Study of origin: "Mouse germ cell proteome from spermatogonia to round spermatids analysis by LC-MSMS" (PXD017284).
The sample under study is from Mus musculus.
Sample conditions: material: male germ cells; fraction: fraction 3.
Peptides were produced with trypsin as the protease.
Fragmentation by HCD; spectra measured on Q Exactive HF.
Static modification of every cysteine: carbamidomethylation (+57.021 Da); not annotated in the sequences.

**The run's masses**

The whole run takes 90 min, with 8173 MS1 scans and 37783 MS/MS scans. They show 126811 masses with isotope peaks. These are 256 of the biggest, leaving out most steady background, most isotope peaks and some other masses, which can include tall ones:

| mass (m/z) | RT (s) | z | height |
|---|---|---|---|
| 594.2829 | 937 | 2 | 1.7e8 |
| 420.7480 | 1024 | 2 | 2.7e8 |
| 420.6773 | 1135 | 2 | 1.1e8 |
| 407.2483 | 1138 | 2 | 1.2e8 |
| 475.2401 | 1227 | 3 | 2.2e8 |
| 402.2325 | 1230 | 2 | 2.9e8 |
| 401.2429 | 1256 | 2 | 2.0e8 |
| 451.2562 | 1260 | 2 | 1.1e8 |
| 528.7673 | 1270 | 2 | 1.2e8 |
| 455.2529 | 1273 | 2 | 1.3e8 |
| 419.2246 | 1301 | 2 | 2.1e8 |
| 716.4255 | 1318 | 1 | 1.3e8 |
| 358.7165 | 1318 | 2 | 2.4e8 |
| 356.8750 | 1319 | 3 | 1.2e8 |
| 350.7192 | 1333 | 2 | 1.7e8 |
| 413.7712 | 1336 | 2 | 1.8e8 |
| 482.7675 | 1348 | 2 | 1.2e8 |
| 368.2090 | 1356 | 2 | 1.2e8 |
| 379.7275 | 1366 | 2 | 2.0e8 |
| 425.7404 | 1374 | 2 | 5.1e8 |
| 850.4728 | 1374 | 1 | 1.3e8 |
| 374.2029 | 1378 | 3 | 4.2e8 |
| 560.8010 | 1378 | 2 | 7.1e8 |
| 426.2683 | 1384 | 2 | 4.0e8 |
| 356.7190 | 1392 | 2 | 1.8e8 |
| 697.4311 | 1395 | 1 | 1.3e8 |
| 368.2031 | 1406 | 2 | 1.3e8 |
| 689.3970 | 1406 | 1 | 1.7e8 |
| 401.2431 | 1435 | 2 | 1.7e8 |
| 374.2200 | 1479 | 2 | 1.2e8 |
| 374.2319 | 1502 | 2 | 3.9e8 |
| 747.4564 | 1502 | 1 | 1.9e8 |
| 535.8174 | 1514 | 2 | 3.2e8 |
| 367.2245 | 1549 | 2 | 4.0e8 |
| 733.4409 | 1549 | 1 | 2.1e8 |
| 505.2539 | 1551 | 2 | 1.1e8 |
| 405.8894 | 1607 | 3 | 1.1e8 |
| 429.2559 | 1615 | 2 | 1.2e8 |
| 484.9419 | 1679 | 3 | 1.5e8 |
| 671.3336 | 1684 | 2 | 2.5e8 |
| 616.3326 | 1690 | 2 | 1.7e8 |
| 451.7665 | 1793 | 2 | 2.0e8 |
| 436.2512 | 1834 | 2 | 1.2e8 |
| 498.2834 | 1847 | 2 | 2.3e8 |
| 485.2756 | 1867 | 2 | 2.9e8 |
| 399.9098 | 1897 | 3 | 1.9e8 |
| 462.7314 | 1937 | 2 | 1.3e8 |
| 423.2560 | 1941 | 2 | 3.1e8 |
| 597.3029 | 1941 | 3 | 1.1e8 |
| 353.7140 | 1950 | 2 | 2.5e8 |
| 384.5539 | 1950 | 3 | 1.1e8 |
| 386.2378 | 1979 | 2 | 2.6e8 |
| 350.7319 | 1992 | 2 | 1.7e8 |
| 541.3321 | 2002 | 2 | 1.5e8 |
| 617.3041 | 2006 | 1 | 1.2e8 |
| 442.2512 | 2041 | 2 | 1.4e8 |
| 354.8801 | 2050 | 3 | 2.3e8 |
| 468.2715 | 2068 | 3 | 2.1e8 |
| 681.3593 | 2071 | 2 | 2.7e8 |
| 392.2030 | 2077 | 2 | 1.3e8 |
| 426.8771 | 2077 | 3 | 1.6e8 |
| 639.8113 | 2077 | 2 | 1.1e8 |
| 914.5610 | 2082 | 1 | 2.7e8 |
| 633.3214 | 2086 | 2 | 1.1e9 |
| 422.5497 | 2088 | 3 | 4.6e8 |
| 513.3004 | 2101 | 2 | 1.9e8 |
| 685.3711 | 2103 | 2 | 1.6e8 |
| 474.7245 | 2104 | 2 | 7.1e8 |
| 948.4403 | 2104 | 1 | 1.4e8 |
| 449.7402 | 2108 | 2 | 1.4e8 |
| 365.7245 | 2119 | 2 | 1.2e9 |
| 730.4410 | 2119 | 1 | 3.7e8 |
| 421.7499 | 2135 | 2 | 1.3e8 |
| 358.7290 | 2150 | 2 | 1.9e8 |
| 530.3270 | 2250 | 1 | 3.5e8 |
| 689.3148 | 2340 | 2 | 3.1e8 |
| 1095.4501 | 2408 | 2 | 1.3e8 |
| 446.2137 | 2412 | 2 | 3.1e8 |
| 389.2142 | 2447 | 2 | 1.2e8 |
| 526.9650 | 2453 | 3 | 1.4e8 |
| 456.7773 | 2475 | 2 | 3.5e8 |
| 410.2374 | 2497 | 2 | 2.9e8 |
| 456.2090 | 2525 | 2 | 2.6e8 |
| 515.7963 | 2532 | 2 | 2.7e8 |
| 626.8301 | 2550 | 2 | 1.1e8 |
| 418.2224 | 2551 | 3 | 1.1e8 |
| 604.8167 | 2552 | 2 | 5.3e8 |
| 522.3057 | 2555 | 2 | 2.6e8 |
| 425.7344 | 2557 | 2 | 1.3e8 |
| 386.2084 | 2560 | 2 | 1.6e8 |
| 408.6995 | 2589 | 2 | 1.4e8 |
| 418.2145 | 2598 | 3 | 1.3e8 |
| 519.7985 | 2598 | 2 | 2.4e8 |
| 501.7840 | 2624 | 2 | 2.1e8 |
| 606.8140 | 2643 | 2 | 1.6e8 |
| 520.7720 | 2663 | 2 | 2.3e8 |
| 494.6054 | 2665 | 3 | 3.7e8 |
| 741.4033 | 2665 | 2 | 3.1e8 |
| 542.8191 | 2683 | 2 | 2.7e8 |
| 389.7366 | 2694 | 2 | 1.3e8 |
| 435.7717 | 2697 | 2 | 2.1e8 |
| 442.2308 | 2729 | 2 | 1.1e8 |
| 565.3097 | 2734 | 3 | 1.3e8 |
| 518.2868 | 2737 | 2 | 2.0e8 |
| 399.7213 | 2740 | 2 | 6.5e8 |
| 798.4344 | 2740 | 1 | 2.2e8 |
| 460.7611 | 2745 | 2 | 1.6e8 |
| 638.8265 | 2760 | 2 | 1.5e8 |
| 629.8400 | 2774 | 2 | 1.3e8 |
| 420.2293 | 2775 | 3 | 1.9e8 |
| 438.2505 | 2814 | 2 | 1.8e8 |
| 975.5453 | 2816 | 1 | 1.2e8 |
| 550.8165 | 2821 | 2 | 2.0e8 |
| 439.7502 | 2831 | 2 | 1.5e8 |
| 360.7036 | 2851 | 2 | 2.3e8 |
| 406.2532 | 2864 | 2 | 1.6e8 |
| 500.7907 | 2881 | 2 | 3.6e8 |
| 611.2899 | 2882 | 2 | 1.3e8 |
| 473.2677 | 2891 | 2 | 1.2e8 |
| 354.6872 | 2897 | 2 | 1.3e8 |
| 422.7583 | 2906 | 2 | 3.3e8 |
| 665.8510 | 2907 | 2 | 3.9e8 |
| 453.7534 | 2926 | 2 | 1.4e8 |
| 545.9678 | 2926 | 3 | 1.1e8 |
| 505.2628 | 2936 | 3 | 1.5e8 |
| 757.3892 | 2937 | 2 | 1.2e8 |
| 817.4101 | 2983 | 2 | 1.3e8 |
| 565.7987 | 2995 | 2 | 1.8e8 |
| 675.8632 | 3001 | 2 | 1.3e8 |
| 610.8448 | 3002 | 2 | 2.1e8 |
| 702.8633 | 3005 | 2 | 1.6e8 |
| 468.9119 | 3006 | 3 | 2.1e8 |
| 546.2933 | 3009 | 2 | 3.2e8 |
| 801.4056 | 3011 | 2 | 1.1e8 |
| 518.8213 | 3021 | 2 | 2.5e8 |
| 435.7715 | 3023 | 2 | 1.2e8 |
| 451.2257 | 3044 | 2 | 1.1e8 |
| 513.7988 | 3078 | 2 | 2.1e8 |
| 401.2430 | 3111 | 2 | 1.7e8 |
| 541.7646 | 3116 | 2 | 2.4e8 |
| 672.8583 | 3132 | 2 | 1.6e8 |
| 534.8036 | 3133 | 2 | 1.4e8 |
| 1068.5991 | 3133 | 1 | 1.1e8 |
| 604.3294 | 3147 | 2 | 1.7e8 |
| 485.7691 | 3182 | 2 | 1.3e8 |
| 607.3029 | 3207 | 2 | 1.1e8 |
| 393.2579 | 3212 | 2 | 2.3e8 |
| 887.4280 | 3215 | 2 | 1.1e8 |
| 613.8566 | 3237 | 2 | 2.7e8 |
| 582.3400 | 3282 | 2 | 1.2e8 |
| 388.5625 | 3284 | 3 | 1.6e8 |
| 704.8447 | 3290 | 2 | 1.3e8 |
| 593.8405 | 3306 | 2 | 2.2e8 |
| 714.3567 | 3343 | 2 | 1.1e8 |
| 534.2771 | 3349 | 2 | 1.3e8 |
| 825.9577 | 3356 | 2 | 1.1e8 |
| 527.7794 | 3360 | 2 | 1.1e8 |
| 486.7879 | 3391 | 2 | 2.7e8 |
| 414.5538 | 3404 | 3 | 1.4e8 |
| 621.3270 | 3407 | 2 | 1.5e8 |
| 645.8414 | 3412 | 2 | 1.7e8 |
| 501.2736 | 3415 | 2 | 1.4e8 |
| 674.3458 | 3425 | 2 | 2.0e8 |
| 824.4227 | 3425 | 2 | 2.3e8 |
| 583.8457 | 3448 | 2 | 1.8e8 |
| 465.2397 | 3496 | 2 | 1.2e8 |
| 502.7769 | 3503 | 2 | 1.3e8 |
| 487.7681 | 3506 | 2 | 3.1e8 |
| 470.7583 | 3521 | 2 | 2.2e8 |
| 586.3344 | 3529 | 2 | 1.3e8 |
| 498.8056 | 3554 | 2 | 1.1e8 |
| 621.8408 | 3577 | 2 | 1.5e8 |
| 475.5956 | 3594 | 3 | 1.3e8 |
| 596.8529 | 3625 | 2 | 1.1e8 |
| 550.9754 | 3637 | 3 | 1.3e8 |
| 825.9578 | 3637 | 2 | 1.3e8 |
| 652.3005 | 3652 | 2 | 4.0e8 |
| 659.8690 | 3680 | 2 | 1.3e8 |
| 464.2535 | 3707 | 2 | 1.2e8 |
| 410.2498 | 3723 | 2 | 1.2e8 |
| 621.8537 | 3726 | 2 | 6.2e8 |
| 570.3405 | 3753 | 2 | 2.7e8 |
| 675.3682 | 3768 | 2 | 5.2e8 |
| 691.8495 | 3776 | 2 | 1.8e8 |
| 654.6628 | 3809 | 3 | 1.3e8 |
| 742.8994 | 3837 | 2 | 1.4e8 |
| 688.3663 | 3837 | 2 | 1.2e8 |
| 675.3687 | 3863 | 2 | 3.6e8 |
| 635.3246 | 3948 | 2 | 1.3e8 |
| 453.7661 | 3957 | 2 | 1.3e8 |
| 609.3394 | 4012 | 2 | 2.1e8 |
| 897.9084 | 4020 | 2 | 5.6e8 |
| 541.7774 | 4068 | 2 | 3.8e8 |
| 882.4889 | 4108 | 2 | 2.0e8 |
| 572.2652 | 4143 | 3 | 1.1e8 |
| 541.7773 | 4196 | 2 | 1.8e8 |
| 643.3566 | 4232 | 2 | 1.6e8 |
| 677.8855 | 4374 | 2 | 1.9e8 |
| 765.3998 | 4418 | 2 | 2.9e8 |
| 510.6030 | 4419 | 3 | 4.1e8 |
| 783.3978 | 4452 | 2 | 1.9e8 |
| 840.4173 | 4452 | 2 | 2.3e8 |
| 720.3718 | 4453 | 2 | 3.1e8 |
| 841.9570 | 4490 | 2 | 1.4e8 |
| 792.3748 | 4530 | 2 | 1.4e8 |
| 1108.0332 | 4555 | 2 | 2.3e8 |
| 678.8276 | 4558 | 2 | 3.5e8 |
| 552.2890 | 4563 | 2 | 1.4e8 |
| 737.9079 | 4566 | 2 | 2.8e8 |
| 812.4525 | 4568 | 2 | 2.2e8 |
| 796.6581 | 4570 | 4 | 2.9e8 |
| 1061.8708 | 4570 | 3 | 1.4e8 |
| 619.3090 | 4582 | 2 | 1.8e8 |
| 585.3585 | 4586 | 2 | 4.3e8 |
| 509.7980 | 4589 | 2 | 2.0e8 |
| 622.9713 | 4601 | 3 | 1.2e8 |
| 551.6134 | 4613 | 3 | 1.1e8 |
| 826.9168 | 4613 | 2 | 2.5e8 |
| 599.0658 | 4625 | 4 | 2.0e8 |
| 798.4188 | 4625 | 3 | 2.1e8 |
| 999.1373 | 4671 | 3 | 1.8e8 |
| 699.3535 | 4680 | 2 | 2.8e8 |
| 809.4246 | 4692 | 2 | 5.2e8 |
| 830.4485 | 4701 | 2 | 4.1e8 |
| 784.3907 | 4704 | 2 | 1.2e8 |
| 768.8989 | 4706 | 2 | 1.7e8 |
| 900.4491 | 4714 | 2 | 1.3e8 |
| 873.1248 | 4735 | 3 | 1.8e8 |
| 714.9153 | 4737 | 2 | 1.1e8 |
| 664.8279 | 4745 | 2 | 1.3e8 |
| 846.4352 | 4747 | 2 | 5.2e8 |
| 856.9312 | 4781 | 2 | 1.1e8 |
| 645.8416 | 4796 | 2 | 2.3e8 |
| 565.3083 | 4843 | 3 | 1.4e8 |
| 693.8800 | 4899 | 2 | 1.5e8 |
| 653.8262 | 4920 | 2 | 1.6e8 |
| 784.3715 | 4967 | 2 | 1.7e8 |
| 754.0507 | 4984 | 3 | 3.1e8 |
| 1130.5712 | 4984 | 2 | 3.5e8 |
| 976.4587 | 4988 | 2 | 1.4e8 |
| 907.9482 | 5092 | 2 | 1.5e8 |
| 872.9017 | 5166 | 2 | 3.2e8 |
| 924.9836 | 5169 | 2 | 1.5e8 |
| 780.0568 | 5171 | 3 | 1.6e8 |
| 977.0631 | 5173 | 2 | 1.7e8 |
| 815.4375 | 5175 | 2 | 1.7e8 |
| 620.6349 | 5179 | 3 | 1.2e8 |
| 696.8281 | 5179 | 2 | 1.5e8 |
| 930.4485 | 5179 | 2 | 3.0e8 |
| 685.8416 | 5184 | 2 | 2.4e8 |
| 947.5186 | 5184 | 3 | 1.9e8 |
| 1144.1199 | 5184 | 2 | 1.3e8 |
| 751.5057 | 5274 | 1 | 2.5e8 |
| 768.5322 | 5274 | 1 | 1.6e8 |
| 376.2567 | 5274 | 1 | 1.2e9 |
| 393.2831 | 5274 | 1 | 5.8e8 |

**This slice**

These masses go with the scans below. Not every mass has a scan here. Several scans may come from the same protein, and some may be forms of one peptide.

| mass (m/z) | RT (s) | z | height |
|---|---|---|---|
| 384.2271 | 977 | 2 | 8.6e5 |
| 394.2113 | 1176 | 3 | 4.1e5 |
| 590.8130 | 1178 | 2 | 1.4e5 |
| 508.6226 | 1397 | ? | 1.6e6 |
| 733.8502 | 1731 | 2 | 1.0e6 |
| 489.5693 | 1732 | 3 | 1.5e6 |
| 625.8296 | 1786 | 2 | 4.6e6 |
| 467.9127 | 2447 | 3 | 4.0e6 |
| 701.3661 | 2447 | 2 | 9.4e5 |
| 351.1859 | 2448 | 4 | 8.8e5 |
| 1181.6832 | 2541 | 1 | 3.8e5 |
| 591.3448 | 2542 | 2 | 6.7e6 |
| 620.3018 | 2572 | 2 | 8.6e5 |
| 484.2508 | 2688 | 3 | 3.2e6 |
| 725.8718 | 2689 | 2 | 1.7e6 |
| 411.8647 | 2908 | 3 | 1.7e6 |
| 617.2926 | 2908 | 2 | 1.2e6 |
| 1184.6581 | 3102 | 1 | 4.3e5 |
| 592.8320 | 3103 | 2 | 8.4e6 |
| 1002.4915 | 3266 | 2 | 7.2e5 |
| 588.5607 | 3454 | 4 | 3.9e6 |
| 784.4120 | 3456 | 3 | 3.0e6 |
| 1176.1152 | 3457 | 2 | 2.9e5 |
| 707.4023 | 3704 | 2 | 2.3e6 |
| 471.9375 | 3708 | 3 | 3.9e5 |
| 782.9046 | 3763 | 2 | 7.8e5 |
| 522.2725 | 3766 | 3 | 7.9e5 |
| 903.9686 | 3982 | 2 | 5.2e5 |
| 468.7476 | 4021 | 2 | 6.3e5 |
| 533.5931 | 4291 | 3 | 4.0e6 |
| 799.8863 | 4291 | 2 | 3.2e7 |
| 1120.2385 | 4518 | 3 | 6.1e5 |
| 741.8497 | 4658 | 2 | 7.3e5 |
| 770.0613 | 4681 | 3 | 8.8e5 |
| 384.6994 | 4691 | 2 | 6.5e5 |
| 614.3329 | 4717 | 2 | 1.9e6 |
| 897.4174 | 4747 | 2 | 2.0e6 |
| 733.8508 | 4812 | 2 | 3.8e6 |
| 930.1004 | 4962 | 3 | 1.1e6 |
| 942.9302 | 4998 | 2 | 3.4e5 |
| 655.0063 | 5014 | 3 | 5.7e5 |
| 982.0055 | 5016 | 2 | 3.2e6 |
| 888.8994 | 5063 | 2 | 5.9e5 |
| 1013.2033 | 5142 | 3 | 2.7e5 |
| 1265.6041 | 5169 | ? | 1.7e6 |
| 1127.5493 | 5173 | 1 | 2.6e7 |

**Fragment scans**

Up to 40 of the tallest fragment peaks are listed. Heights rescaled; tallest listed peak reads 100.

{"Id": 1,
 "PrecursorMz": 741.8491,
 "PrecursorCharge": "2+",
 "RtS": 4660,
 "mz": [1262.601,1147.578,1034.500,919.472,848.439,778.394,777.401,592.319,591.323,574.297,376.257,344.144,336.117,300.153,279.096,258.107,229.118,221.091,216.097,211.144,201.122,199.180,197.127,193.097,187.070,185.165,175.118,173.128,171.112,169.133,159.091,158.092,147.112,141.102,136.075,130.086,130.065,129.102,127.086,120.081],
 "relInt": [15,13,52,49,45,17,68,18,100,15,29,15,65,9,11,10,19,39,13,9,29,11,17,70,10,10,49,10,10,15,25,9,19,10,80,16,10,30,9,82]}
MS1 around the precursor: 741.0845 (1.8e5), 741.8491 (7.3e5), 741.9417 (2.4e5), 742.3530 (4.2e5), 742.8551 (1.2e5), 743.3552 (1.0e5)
Best match: GYDLDAAWPTFAR
Match confidence: 99%
Interpreted peaks: y5 591.323; imm(F) 120.081; imm(Y) 136.075; a2 193.097; y6 777.401; b3 336.117; y9 1034.500; y1 175.118; y8 919.472; y7 848.439; b2 221.091; int DL-CO 201.122; imm(W) 159.091; int DL 229.118; y11 1262.601; y10^2 574.297; int DLD 344.144; y10 1147.578; int YD 279.096; int DA 187.070; int DAA 258.107; y1-NH3 158.092; int LDA 300.153

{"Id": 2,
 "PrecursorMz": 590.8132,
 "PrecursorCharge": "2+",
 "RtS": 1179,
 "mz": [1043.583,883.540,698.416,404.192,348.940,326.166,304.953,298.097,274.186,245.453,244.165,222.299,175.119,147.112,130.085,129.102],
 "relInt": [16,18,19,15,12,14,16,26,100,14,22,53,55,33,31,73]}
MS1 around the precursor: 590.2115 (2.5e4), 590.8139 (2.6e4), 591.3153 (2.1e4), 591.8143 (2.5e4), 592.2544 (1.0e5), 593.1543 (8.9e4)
Best match: HCGKPVIDVR
Match confidence: 99%
Interpreted peaks: y2 274.186; y1 175.119; b2 298.097; y6 698.416; y8 883.540; y9 1043.583

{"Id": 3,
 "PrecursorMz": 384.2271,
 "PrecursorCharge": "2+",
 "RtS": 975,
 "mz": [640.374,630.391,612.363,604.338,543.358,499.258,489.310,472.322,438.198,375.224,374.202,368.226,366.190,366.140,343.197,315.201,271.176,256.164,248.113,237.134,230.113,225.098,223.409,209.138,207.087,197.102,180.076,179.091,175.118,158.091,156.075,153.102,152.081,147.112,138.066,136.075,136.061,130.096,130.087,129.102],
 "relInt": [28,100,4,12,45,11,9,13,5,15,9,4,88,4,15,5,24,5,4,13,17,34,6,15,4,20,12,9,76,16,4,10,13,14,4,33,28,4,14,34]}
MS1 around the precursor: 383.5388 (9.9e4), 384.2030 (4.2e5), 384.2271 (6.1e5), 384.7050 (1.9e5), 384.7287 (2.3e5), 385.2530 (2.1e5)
Best match: HSAAILR
Match confidence: 99%
Interpreted peaks: y6 630.391; y1 175.118; y5 543.358; b2 225.098; y2-NH3 271.176; a2 197.102; int SAA 230.113; y1-NH3 158.091; int SAAI 343.197; prec-H2O^2 375.224; y4 472.322; int AAI 256.164; b2-H2O 207.087

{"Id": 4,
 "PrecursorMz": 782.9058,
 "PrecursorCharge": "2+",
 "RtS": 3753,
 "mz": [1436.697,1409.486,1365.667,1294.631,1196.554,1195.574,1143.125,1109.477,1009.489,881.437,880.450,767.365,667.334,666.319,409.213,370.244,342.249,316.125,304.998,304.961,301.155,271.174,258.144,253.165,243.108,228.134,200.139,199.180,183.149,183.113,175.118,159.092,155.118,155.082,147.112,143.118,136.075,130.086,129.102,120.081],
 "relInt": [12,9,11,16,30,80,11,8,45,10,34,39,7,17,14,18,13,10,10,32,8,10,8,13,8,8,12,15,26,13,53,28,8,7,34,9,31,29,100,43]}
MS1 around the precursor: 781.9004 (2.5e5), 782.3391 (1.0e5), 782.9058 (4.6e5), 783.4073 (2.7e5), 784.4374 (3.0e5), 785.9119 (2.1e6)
Best match: KAAVWEITGAEFSR
Match confidence: 99%
Interpreted peaks: y10 1195.574; y1 175.118; y9 1009.489; imm(F) 120.081; y7 767.365; y8 880.450; imm(W) 159.092; b4 370.244; y6 666.319; y11 1294.631; y3 409.213; a4 342.249; b3-H2O 253.165; b2-NH3 183.113; b2 200.139; y13 1436.697; y12 1365.667; b3 271.174

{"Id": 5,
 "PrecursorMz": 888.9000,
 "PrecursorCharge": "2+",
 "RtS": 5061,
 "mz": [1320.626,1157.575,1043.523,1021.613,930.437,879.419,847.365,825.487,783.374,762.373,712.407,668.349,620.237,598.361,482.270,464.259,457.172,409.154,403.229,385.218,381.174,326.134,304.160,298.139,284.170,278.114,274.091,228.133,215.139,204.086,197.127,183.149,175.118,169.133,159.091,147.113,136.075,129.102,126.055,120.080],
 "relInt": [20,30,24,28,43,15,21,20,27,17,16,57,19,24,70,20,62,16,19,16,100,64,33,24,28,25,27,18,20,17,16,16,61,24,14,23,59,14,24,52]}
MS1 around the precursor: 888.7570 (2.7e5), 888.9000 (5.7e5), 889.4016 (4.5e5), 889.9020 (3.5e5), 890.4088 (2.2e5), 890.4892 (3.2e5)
Best match: [Gln->pyro-Glu]-QDVMYNLFDWPTHK
Match confidence: 99%
Interpreted peaks: y4 482.270; b3 326.134; b4 457.172; imm(Y) 136.075; y5 668.349; imm(F) 120.080; y7 930.437; y9 1157.575; y2 284.170; y6 783.374; int YN 278.114; a3 298.139; y8 1043.523; y1 147.113; b7 847.365; y4-H2O 464.259; y10 1320.626; b5 620.237; int NL 228.133; int MYN 409.154; y3 385.218; imm(W) 159.091; y1-H2O 129.102

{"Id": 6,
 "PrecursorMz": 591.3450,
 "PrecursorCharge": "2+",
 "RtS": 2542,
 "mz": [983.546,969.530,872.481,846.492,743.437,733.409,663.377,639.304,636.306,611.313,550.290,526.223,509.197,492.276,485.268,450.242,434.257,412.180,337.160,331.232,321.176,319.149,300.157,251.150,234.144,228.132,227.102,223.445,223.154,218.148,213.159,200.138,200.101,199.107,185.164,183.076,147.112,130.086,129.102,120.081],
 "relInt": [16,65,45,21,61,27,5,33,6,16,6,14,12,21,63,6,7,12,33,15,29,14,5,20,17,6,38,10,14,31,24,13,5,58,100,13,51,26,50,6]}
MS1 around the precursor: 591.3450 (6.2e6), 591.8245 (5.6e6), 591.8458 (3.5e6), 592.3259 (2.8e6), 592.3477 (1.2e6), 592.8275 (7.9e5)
Best match: IVPEGQNILAK
Match confidence: 99%
Interpreted peaks: a2 185.164; y9 969.530; y9^2 485.268; y7 743.437; int PE-CO 199.107; y1 147.112; y1-H2O 129.102; y8 872.481; int PE 227.102; int PEGQNI 639.304; y2 218.148; y1-NH3 130.086; b2 213.159; y3 331.232; int PEGQN 526.223; y2-H2O 200.138; int PEGQ 412.180; int NI 228.132
Another precursor seems to contribute: AQHLADILSSK (2+), giving b2 200.101; y2 234.144; y3 321.176; b3 337.160; y4 434.257; b4 450.242; b6 636.306; y7 733.409; y8 846.492; y9 983.546

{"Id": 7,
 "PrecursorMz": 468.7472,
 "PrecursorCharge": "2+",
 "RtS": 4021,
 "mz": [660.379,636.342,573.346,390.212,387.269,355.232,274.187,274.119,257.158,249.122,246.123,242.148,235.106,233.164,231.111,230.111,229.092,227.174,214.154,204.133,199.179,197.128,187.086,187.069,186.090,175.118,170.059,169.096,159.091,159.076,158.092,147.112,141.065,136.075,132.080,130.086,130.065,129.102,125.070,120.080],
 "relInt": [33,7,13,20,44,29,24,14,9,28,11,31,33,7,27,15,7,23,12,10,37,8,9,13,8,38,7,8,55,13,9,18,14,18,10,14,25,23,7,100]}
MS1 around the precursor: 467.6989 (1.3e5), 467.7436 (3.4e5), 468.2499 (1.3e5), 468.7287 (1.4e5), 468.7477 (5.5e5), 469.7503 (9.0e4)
Best match: EFSWIVR
Match confidence: 99%
Interpreted peaks: imm(F) 120.080; imm(W) 159.091; y3 387.269; y1 175.118; y5 660.379; int FS 235.106; a2 249.122; y2 274.187; int SW 274.119; y4 573.346; int SW-CO 246.123; y1-NH3 158.092; y2-NH3 257.158

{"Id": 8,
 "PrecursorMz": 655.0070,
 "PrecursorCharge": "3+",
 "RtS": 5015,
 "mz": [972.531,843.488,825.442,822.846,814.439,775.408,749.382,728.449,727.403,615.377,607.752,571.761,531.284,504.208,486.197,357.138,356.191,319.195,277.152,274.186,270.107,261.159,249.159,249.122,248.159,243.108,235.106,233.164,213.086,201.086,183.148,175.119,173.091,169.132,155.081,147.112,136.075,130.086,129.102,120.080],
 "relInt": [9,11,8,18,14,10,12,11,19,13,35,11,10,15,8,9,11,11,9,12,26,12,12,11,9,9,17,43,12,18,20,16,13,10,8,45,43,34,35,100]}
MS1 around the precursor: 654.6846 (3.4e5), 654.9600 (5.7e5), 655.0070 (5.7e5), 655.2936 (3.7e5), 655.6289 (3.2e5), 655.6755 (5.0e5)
Best match: FLPGDSFLNEDLNQLIK
Match confidence: 90%
Interpreted peaks: imm(F) 120.080; y1 147.112; a2 233.164; y1-H2O 129.102; y1-NH3 130.086; int PGD 270.107; int PGDSF 504.208; y5 615.377; b2 261.159; y7 843.488; int LNQ 356.191; int PGDS 357.138; y8 972.531

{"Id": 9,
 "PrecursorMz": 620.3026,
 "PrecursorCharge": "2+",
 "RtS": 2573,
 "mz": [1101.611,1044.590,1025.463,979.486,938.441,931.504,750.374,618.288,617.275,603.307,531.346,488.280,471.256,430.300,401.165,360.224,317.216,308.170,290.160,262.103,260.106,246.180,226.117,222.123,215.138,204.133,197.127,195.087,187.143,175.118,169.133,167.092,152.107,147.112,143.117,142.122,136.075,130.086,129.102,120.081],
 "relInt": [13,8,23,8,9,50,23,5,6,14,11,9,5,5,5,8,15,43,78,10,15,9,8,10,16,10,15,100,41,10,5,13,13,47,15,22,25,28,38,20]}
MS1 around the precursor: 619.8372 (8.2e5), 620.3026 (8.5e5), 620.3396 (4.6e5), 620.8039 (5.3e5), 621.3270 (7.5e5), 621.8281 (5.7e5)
Best match: LTSGMFDQNVK
Match confidence: 99%
Interpreted peaks: y1 147.112; a2 187.143; y1-H2O 129.102; y1-NH3 130.086; y9 1025.463; y6 750.374; imm(F) 120.081; b2 215.138; b2-H2O 197.127; y5 603.307; y2 246.180; y4 488.280; y8 938.441; y3 360.224; y4-NH3 471.256

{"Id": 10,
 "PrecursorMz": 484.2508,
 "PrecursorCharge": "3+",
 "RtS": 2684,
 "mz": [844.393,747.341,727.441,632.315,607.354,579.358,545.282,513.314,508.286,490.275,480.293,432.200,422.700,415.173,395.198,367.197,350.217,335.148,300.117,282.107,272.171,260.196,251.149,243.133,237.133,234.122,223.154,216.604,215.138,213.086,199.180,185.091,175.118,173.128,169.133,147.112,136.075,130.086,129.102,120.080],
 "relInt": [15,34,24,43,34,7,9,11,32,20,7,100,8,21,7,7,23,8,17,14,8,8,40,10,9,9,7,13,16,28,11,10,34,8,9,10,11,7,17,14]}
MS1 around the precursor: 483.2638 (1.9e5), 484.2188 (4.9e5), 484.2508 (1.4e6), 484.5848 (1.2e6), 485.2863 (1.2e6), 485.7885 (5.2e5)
Best match: LHVSAVPDSLPCR
Match confidence: 99%
Interpreted peaks: y3 432.200; y5 632.315; b2 251.149; b6 607.354; y6 747.341; y1 175.118; b5 508.286; int PD 213.086; b3 350.217; y3-NH3 415.173; b5-H2O 490.275; int PDS 300.117; y7 844.393; int PDS-H2O 282.107; y3^2 216.604; int PD-CO 185.091; int HV 237.133; y4 545.282; y7^2 422.700; y2 335.148; a6 579.358; a5 480.293; a2 223.154

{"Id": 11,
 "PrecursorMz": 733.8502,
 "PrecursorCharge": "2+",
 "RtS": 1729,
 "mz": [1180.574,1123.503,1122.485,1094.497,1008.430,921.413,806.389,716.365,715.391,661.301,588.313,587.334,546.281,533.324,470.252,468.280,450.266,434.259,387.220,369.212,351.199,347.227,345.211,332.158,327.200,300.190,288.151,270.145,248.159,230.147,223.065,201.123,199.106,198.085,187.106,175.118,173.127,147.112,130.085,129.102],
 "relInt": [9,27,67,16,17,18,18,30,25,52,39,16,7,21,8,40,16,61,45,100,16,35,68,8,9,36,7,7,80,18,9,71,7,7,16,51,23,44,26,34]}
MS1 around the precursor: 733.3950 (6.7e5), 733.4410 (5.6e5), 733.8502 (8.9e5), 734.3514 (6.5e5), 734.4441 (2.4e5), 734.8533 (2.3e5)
Best match: GGNRFEPYSNPTK
Match confidence: 90%
Interpreted peaks: y2 248.159; y3 345.211; b10 1122.485; b6 661.301; y1 147.112; y1-H2O 129.102; y1-NH3 130.085; y2-H2O 230.147; y7 806.389; b8 921.413; a10 1094.497; y3-H2O 327.200; y5 546.281

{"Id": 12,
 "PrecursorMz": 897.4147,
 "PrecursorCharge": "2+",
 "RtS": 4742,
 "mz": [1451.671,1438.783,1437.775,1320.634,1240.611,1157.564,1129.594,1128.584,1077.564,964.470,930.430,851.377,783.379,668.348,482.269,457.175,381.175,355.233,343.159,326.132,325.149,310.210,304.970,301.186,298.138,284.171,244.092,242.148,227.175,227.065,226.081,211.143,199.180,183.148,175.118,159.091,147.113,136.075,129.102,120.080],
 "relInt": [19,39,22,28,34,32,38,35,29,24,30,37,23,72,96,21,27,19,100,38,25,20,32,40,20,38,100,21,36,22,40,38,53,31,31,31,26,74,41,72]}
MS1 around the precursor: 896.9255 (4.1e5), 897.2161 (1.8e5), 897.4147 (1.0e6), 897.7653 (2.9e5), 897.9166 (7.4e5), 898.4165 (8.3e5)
Relative to scan 5, this peptide measures about 17.03 Da heavier. Recurring here: that scan's y1, y2, y4, y5, y6, y7, y9 and y10. Shifted by that mass: scan 5's b3 to 343.159.
Best match: QDVMYNLFDWPTHK
Match confidence: 99%
Interpreted peaks: b2 244.092; b3 343.159; y4 482.269; imm(Y) 136.075; y5 668.348; imm(F) 120.080; y1-H2O 129.102; b2-H2O 226.081; y2 284.171; b3-NH3 326.132; y9 1157.564; imm(W) 159.091; y7 930.430; y10 1320.634; y1 147.113; b3-H2O 325.149; y6 783.379; b2-NH3 227.065; b4-NH3 457.175; y11 1451.671

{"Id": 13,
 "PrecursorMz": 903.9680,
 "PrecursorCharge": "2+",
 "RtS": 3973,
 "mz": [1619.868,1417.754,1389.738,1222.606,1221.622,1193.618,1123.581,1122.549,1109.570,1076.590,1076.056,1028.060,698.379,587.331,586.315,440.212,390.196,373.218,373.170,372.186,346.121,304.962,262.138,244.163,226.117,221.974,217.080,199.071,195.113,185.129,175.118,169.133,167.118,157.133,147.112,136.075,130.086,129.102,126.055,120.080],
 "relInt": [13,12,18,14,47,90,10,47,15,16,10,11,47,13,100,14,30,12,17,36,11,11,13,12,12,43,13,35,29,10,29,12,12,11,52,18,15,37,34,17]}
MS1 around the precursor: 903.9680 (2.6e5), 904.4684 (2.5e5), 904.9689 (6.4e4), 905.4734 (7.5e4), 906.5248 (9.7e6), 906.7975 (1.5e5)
Best match: VRDVLDFYNVPVQDK
Match confidence: 90%
Interpreted peaks: y5 586.315; a10 1193.618; y1 147.112; b9 1122.549; b6 698.379; b10 1221.622; y1-H2O 129.102; y3-H2O 372.186; y3 390.196; imm(Y) 136.075; a12 1389.738; y3-NH3 373.170; imm(F) 120.080; y1-NH3 130.086; y9 1109.570; int PVQD 440.212; y2 262.138; b12 1417.754

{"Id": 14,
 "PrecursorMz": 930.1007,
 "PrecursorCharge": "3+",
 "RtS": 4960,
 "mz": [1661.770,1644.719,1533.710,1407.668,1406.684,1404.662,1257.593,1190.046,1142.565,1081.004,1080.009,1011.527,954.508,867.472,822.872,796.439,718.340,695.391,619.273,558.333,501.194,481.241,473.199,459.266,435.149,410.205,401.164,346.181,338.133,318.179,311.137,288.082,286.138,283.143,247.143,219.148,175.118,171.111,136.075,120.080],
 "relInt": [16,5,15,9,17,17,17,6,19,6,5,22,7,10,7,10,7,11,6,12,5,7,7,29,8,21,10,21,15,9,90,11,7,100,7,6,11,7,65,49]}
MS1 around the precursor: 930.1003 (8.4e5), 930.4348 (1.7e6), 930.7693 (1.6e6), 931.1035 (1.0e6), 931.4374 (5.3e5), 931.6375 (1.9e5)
Best match: YFVAFDGDLVQEFDMGSATHVLGNR
Match confidence: 99%
Interpreted peaks: a2 283.143; b2 311.137; imm(Y) 136.075; imm(F) 120.080; y4 459.266; y10 1011.527; y3 346.181; b3 410.205; y11 1142.565; y12 1257.593; y13 1404.662; y15 1661.770; y14 1533.710; y5 558.333; y6 695.391; y1 175.118; int DGD 288.082; y8 867.472; y7 796.439; int DGDL 401.164; int FVA 318.179; int FDGD 435.149; int GDL 286.138; int VA 171.111; int FV 247.143; b4 481.241; y9 954.508; y15-NH3^2 822.872; int FV-CO 219.148; y22^2 1190.046; y20^2 1081.004

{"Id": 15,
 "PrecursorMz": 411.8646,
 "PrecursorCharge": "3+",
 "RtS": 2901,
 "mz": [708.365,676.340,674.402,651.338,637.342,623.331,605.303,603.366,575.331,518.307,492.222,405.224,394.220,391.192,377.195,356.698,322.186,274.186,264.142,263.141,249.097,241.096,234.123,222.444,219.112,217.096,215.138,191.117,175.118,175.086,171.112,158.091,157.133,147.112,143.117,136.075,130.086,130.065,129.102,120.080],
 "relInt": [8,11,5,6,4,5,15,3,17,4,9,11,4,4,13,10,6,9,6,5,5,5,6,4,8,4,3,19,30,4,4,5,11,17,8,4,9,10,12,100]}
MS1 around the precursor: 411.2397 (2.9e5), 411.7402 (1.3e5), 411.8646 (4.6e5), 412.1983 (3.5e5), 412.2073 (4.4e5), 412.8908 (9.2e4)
Best match: NFMEHGLMVR
Match confidence: 99%
Interpreted peaks: imm(F) 120.080; y1 175.118; y5 575.331; y3 405.224; y6^2 356.698; y2 274.186; int GL-CO 143.117; a2 234.123; y1-NH3 158.091; int GL 171.112; y4 518.307

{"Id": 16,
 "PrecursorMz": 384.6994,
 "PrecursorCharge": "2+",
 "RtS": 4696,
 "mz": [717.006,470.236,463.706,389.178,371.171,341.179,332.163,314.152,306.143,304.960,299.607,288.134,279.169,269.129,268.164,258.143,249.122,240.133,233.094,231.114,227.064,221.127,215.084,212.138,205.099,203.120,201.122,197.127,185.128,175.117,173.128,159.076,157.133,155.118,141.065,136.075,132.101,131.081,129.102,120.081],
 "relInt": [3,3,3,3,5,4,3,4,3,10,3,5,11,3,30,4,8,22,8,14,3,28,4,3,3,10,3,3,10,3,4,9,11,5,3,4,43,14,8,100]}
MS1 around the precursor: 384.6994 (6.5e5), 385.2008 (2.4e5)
Best match: GTVMTFL
Match confidence: 95%
Interpreted peaks: imm(F) 120.081; y1 132.101; int TF-CO 221.127; b3-H2O 240.133; int VM 231.114; a2 131.081; y2 279.169; int VM-CO 203.120; b2 159.076; int MT 233.094; int TF 249.122; b4-H2O 371.171; int TVM-H2O 314.152; int MT-H2O 215.084; int TV-CO 173.128; b3 258.143; b4 389.178; int TV 201.122; b2-H2O 141.065; int TVM 332.163; int MT-CO 205.099

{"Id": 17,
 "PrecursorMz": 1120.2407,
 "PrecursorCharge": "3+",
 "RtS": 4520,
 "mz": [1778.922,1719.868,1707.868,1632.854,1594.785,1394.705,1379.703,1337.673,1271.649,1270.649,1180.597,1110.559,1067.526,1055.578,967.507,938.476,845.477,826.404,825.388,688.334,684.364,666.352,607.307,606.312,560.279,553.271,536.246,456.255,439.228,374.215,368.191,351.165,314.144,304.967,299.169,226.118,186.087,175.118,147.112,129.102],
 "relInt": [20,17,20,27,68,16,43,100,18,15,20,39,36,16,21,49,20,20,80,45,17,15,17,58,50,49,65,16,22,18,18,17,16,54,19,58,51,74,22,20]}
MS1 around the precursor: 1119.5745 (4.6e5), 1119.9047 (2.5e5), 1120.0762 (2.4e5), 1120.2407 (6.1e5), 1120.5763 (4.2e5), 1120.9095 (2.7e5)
Best match: GQQGLSLPQVNTDQLALSQAQLEIHQGEAQR isolated at M+1
Match confidence: 98%
Interpreted peaks: y24^2 1337.673; y7 825.388; y1 175.118; y14 1594.785; int PQ 226.118; b2 186.087; y5 560.279; y8 938.476; b6-H2O 553.271; y6 688.334; y12 1379.703; y9 1067.526; int PQVN 439.228; y15 1707.868; y16 1778.922; y10 1180.597; int QGL 299.169; y3 374.215; b7 684.364; b3 314.144; b7-H2O 666.352

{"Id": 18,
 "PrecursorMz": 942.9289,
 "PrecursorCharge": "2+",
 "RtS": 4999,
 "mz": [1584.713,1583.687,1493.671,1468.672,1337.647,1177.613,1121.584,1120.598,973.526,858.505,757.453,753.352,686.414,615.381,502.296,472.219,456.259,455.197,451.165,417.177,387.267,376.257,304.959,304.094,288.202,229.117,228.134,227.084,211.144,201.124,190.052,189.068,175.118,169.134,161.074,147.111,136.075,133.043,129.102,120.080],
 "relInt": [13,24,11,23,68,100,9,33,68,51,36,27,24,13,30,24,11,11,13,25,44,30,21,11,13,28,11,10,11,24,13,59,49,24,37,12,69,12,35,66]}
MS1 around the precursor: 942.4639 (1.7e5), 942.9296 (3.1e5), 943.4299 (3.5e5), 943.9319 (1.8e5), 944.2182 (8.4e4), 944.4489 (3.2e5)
Best match: GMLDMCGFDTAALDVIR
Match confidence: 99%
Interpreted peaks: y11 1177.613; y9 973.526; y12 1337.647; imm(F) 120.080; b2 189.068; y8 858.505; y1 175.118; y3 387.267; a2 161.074; y7 757.453; y10 1120.598; y4 502.296; int LD 229.117; b4 417.177; int LD-CO 201.124; y6 686.414; y13 1468.672; y2 288.202; y5 615.381; imm(C(cam)) 133.043

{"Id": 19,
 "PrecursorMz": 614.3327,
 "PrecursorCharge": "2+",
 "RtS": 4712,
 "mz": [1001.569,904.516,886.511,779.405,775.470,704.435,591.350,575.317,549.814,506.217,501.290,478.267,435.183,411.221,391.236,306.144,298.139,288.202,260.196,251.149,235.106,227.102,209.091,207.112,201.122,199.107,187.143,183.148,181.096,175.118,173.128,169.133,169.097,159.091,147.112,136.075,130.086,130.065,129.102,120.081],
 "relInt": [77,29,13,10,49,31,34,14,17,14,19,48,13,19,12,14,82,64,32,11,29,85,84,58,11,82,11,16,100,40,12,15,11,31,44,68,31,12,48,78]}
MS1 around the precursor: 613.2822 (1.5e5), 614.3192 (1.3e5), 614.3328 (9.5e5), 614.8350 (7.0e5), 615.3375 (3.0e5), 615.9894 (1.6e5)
Best match: EPPEALLSMLK
Match confidence: 99%
Interpreted peaks: b2 227.102; b2-H2O 209.091; a2 199.107; int PEA 298.139; y9 1001.569; y7 775.470; y4 478.267; y1-H2O 129.102; y1 147.112; y5 591.350; y2 260.196; y6 704.435; y1-NH3 130.086; y8 904.516; y9^2 501.290; int PEAL 411.221; y10^2 549.814; b3-H2O 306.144; b5-H2O 506.217; y8-H2O 886.511; b4-H2O 435.183; y3 391.236; int LS-CO 173.128; int LS 201.122

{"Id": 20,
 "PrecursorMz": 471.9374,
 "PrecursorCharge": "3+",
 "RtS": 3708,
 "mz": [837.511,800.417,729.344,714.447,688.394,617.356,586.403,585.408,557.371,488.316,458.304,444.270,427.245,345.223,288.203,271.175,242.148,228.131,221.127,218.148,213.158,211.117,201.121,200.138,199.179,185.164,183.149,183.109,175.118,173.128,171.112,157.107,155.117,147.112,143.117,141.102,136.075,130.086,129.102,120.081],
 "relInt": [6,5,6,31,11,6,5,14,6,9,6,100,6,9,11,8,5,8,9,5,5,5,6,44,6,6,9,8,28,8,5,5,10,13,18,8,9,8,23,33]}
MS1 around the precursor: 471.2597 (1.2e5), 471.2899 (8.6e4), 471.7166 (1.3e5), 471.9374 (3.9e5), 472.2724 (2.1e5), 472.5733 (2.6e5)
Best match: LQSQLGVAETVLR
Match confidence: 90%
Interpreted peaks: y1 175.118; y2 288.203; y6 688.394; y4 488.316; y2-NH3 271.175; y5 617.356; b2 242.148; y1-H2O 157.107

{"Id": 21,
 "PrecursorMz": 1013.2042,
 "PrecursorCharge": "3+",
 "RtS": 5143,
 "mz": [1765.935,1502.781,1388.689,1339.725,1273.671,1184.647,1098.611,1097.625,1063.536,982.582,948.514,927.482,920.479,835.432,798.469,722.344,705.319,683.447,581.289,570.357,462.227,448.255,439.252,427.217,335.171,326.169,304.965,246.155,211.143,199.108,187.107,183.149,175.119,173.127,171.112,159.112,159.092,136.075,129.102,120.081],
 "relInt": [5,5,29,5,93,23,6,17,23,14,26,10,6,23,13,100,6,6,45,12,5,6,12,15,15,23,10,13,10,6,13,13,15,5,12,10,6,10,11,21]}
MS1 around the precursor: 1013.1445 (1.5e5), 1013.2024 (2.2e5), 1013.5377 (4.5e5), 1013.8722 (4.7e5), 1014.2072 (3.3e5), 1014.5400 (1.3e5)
Best match: KLAASVLDALDSPGPTLDPLDLLPYSEAR
Match confidence: 99%
Interpreted peaks: y6 722.344; y11 1273.671; int PGPTLD 581.289; y12 1388.689; y8 948.514; b12 1184.647; y7 835.432; int LDP 326.169; y9 1063.536; b11 1097.625; int PTLD 427.217; y1 175.119; b10 982.582; int SV 187.107; int PL-CO 183.149; y2 246.155; b8 798.469; int LDPL 439.252; int PT-CO 171.112; b6 570.357; int SV-CO 159.112; int PL 211.143; y17^2 927.482; imm(Y) 136.075; y6-NH3 705.319; int PT 199.108; b7 683.447; y4 462.227

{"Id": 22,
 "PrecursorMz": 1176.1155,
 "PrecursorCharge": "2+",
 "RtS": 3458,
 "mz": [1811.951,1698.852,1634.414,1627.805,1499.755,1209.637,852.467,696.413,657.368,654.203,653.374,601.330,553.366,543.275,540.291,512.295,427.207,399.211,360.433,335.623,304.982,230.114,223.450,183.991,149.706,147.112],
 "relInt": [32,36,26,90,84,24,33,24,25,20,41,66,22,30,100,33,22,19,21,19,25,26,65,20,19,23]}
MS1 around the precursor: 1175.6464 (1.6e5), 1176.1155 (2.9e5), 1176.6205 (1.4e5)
Best match: FAAHLLAGAPSEGSEALKPELSR
Match confidence: 90%
Interpreted peaks: b5 540.291; y16 1627.805; y14 1499.755; y5 601.330; b6 653.374; y17 1698.852; a5 512.295; b9 852.467; y18 1811.951; b4 427.207; a4 399.211

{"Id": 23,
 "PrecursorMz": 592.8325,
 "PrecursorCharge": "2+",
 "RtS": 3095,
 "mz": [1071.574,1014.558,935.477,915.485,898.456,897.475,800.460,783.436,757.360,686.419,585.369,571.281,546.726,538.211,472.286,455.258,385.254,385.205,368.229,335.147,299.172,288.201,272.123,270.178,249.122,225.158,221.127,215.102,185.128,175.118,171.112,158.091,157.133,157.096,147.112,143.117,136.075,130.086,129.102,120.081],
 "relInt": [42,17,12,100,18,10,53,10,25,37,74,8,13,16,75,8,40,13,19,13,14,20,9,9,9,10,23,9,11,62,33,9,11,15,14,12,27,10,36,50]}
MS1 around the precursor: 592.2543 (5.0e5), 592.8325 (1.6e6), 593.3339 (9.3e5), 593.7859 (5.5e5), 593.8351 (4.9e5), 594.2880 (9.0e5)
Best match: LGVDNTLSPIR
Match confidence: 99%
Interpreted peaks: y8 915.485; y4 472.286; y5 585.369; y1 175.118; y7 800.460; y10 1071.574; y3 385.254; y6 686.419; int GV-CO 129.102; b2 171.112; y2 288.201; y3-NH3 368.229; y8-NH3 898.456; y9 1014.558; int GV 157.096; b4 385.205; a2 143.117; y7-NH3 783.436; int VD 215.102; b3 270.178; y1-NH3 158.091; int GVD 272.123; y4-NH3 455.258

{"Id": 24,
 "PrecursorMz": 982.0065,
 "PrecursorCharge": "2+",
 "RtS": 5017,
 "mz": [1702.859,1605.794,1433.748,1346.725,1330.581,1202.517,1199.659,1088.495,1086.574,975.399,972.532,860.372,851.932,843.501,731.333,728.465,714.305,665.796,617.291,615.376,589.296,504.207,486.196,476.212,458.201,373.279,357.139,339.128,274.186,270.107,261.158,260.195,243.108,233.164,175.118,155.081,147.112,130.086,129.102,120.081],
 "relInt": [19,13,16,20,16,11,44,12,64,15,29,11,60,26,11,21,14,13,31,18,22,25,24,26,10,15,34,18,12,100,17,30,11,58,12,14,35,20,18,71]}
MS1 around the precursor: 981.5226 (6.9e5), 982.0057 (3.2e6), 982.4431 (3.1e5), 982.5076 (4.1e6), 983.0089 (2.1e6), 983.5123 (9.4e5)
Same neutral mass as scan 8, in a different charge state and at about the same time. Recurring here: that scan's b2, y1, y5 and y8.
Best match: FLPGDSFLNEDLNQLIK
Match confidence: 99%
Interpreted peaks: int PGD 270.107; imm(F) 120.081; y9 1086.574; y15^2 851.932; a2 233.164; y10 1199.659; y1 147.112; int PGDS 357.139; b6 617.291; y2 260.195; y8 972.532; int PGDSF 504.207; a6 589.296; y6 728.465; y11 1346.725; y1-NH3 130.086; y15 1702.859; y5 615.376; y1-H2O 129.102; b2 261.158; y12 1433.748; y3 373.279; int PG 155.081; y14 1605.794; int NQ 243.108

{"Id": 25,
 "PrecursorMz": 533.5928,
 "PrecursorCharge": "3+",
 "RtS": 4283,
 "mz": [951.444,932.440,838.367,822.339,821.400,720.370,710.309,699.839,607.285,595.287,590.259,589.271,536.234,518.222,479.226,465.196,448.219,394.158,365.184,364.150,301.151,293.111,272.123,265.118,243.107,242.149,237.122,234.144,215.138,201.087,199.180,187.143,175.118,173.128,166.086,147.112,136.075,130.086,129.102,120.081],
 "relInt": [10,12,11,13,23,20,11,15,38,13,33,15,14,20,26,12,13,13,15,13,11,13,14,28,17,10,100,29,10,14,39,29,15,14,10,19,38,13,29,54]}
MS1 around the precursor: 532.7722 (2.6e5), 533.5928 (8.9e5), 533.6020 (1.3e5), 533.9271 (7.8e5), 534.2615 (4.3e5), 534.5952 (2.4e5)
Best match: TYEAALETIQNMSK
Match confidence: 99%
Interpreted peaks: a2 237.122; y5 607.285; imm(Y) 136.075; y5-NH3 590.259; y1-H2O 129.102; y2 234.144; int TI-CO 187.143; b2 265.118; y4 479.226; b5-H2O 518.222; y6 720.370; y1 147.112; int QN 243.107; y3 365.184; y5-H2O 589.271; int EA 201.087; b5 536.234; int EAA 272.123; b3 394.158; int YE 293.111; int YEA 364.150; y1-NH3 130.086; y8-H2O 932.440; b4 465.196; int TI 215.138; int IQ 242.149

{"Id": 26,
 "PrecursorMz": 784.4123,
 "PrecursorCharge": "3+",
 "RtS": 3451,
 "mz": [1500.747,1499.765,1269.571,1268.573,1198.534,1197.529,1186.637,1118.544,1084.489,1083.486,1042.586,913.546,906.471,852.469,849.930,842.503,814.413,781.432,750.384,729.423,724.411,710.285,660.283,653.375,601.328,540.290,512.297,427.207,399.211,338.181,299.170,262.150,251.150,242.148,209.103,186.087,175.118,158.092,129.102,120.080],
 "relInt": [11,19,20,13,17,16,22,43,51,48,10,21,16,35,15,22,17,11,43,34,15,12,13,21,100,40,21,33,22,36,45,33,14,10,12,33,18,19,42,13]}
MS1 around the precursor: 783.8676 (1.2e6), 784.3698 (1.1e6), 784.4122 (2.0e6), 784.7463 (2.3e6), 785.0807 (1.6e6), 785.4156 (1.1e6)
Same neutral mass as scan 22, in a different charge state and at about the same time. The peaks in common include that scan's b4, b5, b6, b9, y5 and y14.
Best match: FAAHLLAGAPSEGSEALKPELSR
Match confidence: 99%
Interpreted peaks: y5 601.328; y14^2 750.384; b5 540.290; b9 852.469; y6 729.423; y2 262.150; b4 427.207; y11 1186.637; y7 842.503; a4 399.211; y8 913.546; a5 512.297; b6 653.375; y14 1499.765; y1-NH3 158.092; y1 175.118; y16^2 814.413; y18^2 906.471; b7 724.411; y17^2 849.930; int HL 251.150; imm(F) 120.080; int AH 209.103; b8 781.432; y9 1042.586; int LAG 242.148
Another precursor seems to contribute: NALANPLYCPDYR (2+), giving b2 186.087; b3 299.170; y2 338.181; y5 710.285; y8 1083.486; y9 1197.529; y10 1268.573

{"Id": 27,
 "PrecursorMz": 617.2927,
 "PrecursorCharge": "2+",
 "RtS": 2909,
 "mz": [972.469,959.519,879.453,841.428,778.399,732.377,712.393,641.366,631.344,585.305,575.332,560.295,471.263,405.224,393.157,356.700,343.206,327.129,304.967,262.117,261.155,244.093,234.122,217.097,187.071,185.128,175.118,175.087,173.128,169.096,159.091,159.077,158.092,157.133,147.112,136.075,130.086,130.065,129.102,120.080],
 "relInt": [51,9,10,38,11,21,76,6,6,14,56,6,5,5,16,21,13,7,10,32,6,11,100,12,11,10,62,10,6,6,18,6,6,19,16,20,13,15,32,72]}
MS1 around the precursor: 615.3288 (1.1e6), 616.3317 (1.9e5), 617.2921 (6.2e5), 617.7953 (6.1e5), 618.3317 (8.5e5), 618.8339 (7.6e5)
Same neutral mass as scan 15, at another charge and at about the same time. Shared peaks include scan 15's y1, y3, y5 and y6^2.
Best match: NFMEHGLMVR
Match confidence: 99%
Interpreted peaks: a2 234.122; y6 712.393; imm(F) 120.080; y1 175.118; y5 575.332; y8 972.469; y7 841.428; b2 262.117; y6^2 356.700; b3 393.157; y1-NH3 158.092; y3 405.224

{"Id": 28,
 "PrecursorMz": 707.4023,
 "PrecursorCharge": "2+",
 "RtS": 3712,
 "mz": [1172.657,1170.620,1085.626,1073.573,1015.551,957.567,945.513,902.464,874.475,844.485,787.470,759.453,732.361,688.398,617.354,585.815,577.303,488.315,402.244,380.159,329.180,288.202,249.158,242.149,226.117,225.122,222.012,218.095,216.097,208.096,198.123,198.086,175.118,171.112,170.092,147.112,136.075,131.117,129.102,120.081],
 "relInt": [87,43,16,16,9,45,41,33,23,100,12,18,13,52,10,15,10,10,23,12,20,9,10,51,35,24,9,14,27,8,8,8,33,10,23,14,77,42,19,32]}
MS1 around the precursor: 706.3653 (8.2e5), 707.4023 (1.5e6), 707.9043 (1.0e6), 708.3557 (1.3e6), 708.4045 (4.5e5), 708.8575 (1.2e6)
Same neutral mass as scan 20, at another charge and at about the same time. Recurring here: scan 20's b2, y1, y2, y4, y5 and y6.
Best match: LQSQLGVAETVLR
Match confidence: 99%
Interpreted peaks: y8 844.485; y11 1172.657; y6 688.398; b2 242.149; y9 957.567; y1 175.118; int QS 216.097; b2-NH3 225.122; b3 329.180; y10 1085.626; y7 787.470; y5 617.354; int LG 171.112; y4 488.315; y2 288.202; int QS-H2O 198.086
Another precursor seems to contribute: NMPQADAMVLVAR (2+), giving y7 759.453; y8 874.475; y9 945.513; y10 1073.573; y11 1170.620

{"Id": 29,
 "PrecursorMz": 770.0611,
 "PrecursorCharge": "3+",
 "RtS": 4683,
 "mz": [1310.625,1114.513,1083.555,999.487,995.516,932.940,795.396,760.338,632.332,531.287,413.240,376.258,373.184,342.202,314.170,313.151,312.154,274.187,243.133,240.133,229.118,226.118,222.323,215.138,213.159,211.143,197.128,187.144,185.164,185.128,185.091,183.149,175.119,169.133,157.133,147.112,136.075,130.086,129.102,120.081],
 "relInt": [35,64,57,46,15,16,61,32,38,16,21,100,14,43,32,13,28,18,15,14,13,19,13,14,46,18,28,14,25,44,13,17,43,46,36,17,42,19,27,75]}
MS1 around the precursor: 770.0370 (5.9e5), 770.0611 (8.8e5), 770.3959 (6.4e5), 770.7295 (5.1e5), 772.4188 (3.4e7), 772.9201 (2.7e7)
Best match: AIEVLQSSGLPVDGFYTQEVR
Match confidence: 99%
Interpreted peaks: imm(F) 120.081; y9 1114.513; y6 795.396; int PV-CO 169.133; y8 999.487; int VL 213.159; b2 185.128; int IEV 342.202; y1 175.119; imm(Y) 136.075; y5 632.332; a2 157.133; y11 1310.625; b3 314.170; int PV 197.128; int PVD 312.154; int VL-CO 185.164; b4 413.240; y2 274.187; int LP 211.143; int LP-CO 183.149; y4 531.287; int IE 243.133; int IE-CO 215.138; int EV 229.118

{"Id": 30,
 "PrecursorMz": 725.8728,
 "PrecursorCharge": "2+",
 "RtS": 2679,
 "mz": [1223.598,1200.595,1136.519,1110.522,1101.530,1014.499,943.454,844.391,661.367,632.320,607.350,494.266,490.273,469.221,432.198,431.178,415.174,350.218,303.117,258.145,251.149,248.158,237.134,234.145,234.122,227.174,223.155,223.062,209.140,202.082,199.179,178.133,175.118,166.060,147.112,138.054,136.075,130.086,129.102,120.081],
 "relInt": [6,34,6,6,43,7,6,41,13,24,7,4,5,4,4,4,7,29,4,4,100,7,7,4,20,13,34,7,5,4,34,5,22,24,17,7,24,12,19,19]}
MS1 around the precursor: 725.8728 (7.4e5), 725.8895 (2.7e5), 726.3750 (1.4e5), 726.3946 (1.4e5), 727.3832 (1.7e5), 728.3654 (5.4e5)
The same neutral mass as scan 10, in a different charge state and at about the same time. Shared peaks include scan 10's b2, b3, b6, y1, y3, y5 and y7.
Best match: LHVSAVPDSLPCR
Match confidence: 99%
Interpreted peaks: b2 251.149; y10 1101.530; y7 844.391; y11 1200.595; a2 223.155; b3 350.218; y5 632.320; y1 175.118; y3-NH3 415.174; b6 607.350; y9 1014.499; int HV 237.134; y8 943.454; b5-H2O 490.273; int HV-CO 209.140; y3 432.198; int VSA 258.145

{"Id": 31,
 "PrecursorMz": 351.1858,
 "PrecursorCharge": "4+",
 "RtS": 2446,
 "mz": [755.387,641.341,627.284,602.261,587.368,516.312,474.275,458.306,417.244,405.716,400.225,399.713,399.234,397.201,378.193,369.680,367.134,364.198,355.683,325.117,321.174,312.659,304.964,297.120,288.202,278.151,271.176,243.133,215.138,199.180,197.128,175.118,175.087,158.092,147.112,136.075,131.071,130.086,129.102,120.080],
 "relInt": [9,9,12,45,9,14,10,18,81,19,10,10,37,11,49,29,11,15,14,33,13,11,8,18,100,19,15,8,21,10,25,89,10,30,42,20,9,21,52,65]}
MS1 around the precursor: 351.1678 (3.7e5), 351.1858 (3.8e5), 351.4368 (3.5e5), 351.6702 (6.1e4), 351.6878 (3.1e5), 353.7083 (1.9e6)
Best match: KFLHDNMVEIR
Match confidence: 99%
Interpreted peaks: y2 288.202; y1 175.118; y3 417.244; imm(F) 120.080; b6^2 378.193; y3-H2O 399.234; y1-NH3 158.092; b6-NH3^2 369.680; int EI-CO 215.138; y2-NH3 271.176; y4 516.312; b5^2 321.174; b5-NH3^2 312.659; int HDN 367.134; b6 755.387; b5 641.341; int EI 243.133

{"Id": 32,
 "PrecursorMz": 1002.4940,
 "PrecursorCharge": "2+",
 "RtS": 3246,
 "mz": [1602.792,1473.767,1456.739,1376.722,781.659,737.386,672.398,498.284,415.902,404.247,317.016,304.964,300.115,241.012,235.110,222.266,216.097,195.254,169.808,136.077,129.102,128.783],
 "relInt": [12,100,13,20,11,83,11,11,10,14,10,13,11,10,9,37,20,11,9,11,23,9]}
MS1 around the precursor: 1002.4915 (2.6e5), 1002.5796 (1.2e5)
Best match: unassigned

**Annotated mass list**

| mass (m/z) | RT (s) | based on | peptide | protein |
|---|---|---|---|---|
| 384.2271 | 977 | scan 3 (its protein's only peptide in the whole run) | HSAAILR | Sp2 (rests on one peptide) |
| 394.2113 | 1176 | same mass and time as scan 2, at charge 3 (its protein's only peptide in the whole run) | HCGKPVIDVR | Heca (rests on one peptide) |
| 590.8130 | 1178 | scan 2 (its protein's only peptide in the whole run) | HCGKPVIDVR | Heca (rests on one peptide) |
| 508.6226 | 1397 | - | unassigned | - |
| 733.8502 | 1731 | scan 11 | GGNRFEPYSNPTK | Hnrnpm |
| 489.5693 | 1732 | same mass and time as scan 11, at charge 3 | GGNRFEPYSNPTK | Hnrnpm |
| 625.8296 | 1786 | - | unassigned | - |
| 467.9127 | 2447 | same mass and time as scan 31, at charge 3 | KFLHDNMVEIR | Lig3 |
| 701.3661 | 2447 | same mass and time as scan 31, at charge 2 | KFLHDNMVEIR | Lig3 |
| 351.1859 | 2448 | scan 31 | KFLHDNMVEIR | Lig3 |
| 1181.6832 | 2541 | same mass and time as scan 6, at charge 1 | IVPEGQNILAK | Kntc1 |
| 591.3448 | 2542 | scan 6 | IVPEGQNILAK | Kntc1 |
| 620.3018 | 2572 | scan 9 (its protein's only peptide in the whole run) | LTSGMFDQNVK | Akap17b (rests on one peptide) |
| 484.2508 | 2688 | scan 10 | LHVSAVPDSLPCR | Orc1 |
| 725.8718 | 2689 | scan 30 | LHVSAVPDSLPCR | Orc1 |
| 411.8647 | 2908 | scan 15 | NFMEHGLMVR | Uvrag |
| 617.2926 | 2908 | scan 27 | NFMEHGLMVR | Uvrag |
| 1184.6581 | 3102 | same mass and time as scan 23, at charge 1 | LGVDNTLSPIR | Orc1 |
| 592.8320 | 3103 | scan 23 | LGVDNTLSPIR | Orc1 |
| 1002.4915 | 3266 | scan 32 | unassigned | - |
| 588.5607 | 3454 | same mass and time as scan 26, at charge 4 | FAAHLLAGAPSEGSEALKPELSR | Noc3l |
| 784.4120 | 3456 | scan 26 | FAAHLLAGAPSEGSEALKPELSR | Noc3l |
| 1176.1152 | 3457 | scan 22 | FAAHLLAGAPSEGSEALKPELSR | Noc3l |
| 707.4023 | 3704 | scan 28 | LQSQLGVAETVLR | Fyco1 |
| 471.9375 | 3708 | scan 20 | LQSQLGVAETVLR | Fyco1 |
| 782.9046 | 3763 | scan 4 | KAAVWEITGAEFSR | Lig3 |
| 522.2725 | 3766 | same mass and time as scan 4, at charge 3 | KAAVWEITGAEFSR | Lig3 |
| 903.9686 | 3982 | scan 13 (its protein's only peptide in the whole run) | VRDVLDFYNVPVQDK | Mrpl50 (rests on one peptide) |
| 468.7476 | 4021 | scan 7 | EFSWIVR | Fyco1 |
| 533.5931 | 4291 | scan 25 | TYEAALETIQNMSK | Psmd11 |
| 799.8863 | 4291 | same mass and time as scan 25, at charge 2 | TYEAALETIQNMSK | Psmd11 |
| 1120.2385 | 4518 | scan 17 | GQQGLSLPQVNTDQLALSQAQLEIHQGEAQR isolated at M+1 | Fyco1 |
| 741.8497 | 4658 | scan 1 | GYDLDAAWPTFAR | Fyco1 |
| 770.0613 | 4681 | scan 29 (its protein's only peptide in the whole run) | AIEVLQSSGLPVDGFYTQEVR | Ntpcr (rests on one peptide) |
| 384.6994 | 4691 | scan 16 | GTVMTFL | Ddt |
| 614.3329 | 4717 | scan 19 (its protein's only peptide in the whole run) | EPPEALLSMLK | Nek3 (rests on one peptide) |
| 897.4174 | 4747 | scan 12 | QDVMYNLFDWPTHK | Orc1 |
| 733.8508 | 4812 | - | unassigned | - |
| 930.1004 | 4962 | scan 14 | YFVAFDGDLVQEFDMGSATHVLGNR | Lig3 |
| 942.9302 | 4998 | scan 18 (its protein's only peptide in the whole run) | GMLDMCGFDTAALDVIR | RO60 (rests on one peptide) |
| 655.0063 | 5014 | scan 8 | FLPGDSFLNEDLNQLIK | Noc3l |
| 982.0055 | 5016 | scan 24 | FLPGDSFLNEDLNQLIK | Noc3l |
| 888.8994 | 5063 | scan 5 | [Gln->pyro-Glu]-QDVMYNLFDWPTHK | Orc1 |
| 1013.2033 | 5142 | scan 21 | KLAASVLDALDSPGPTLDPLDLLPYSEAR | Zc3h7b |
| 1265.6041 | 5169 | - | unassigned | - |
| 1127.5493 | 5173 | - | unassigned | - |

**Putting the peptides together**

- Scans 1, 7, 17, 20 and 28: 4 peptides of FYVE and coiled-coil domain-containing protein 1 (Fyco1, Q8VDC1). These scans cover residues 168-180, 716-746, 768-780 and 1144-1150 of its 1437 residues.
- Scans 4, 14 and 31: 3 peptides of DNA ligase 3 (Lig3, P97386). These scans cover residues 620-630, 783-796 and 964-988 of its 1015 residues.
- Scans 5, 10, 12, 23 and 30: 3 peptides of Origin recognition complex subunit 1 (Orc1, Q9Z1N2). These scans cover residues 325-335, 474-486 and 609-622 of its 840 residues.
- Scans 8, 22, 24 and 26: 2 peptides of Nucleolar complex protein 3 homolog (Noc3l, Q8VI84). These scans cover residues 706-728 and 760-776 of its 807 residues.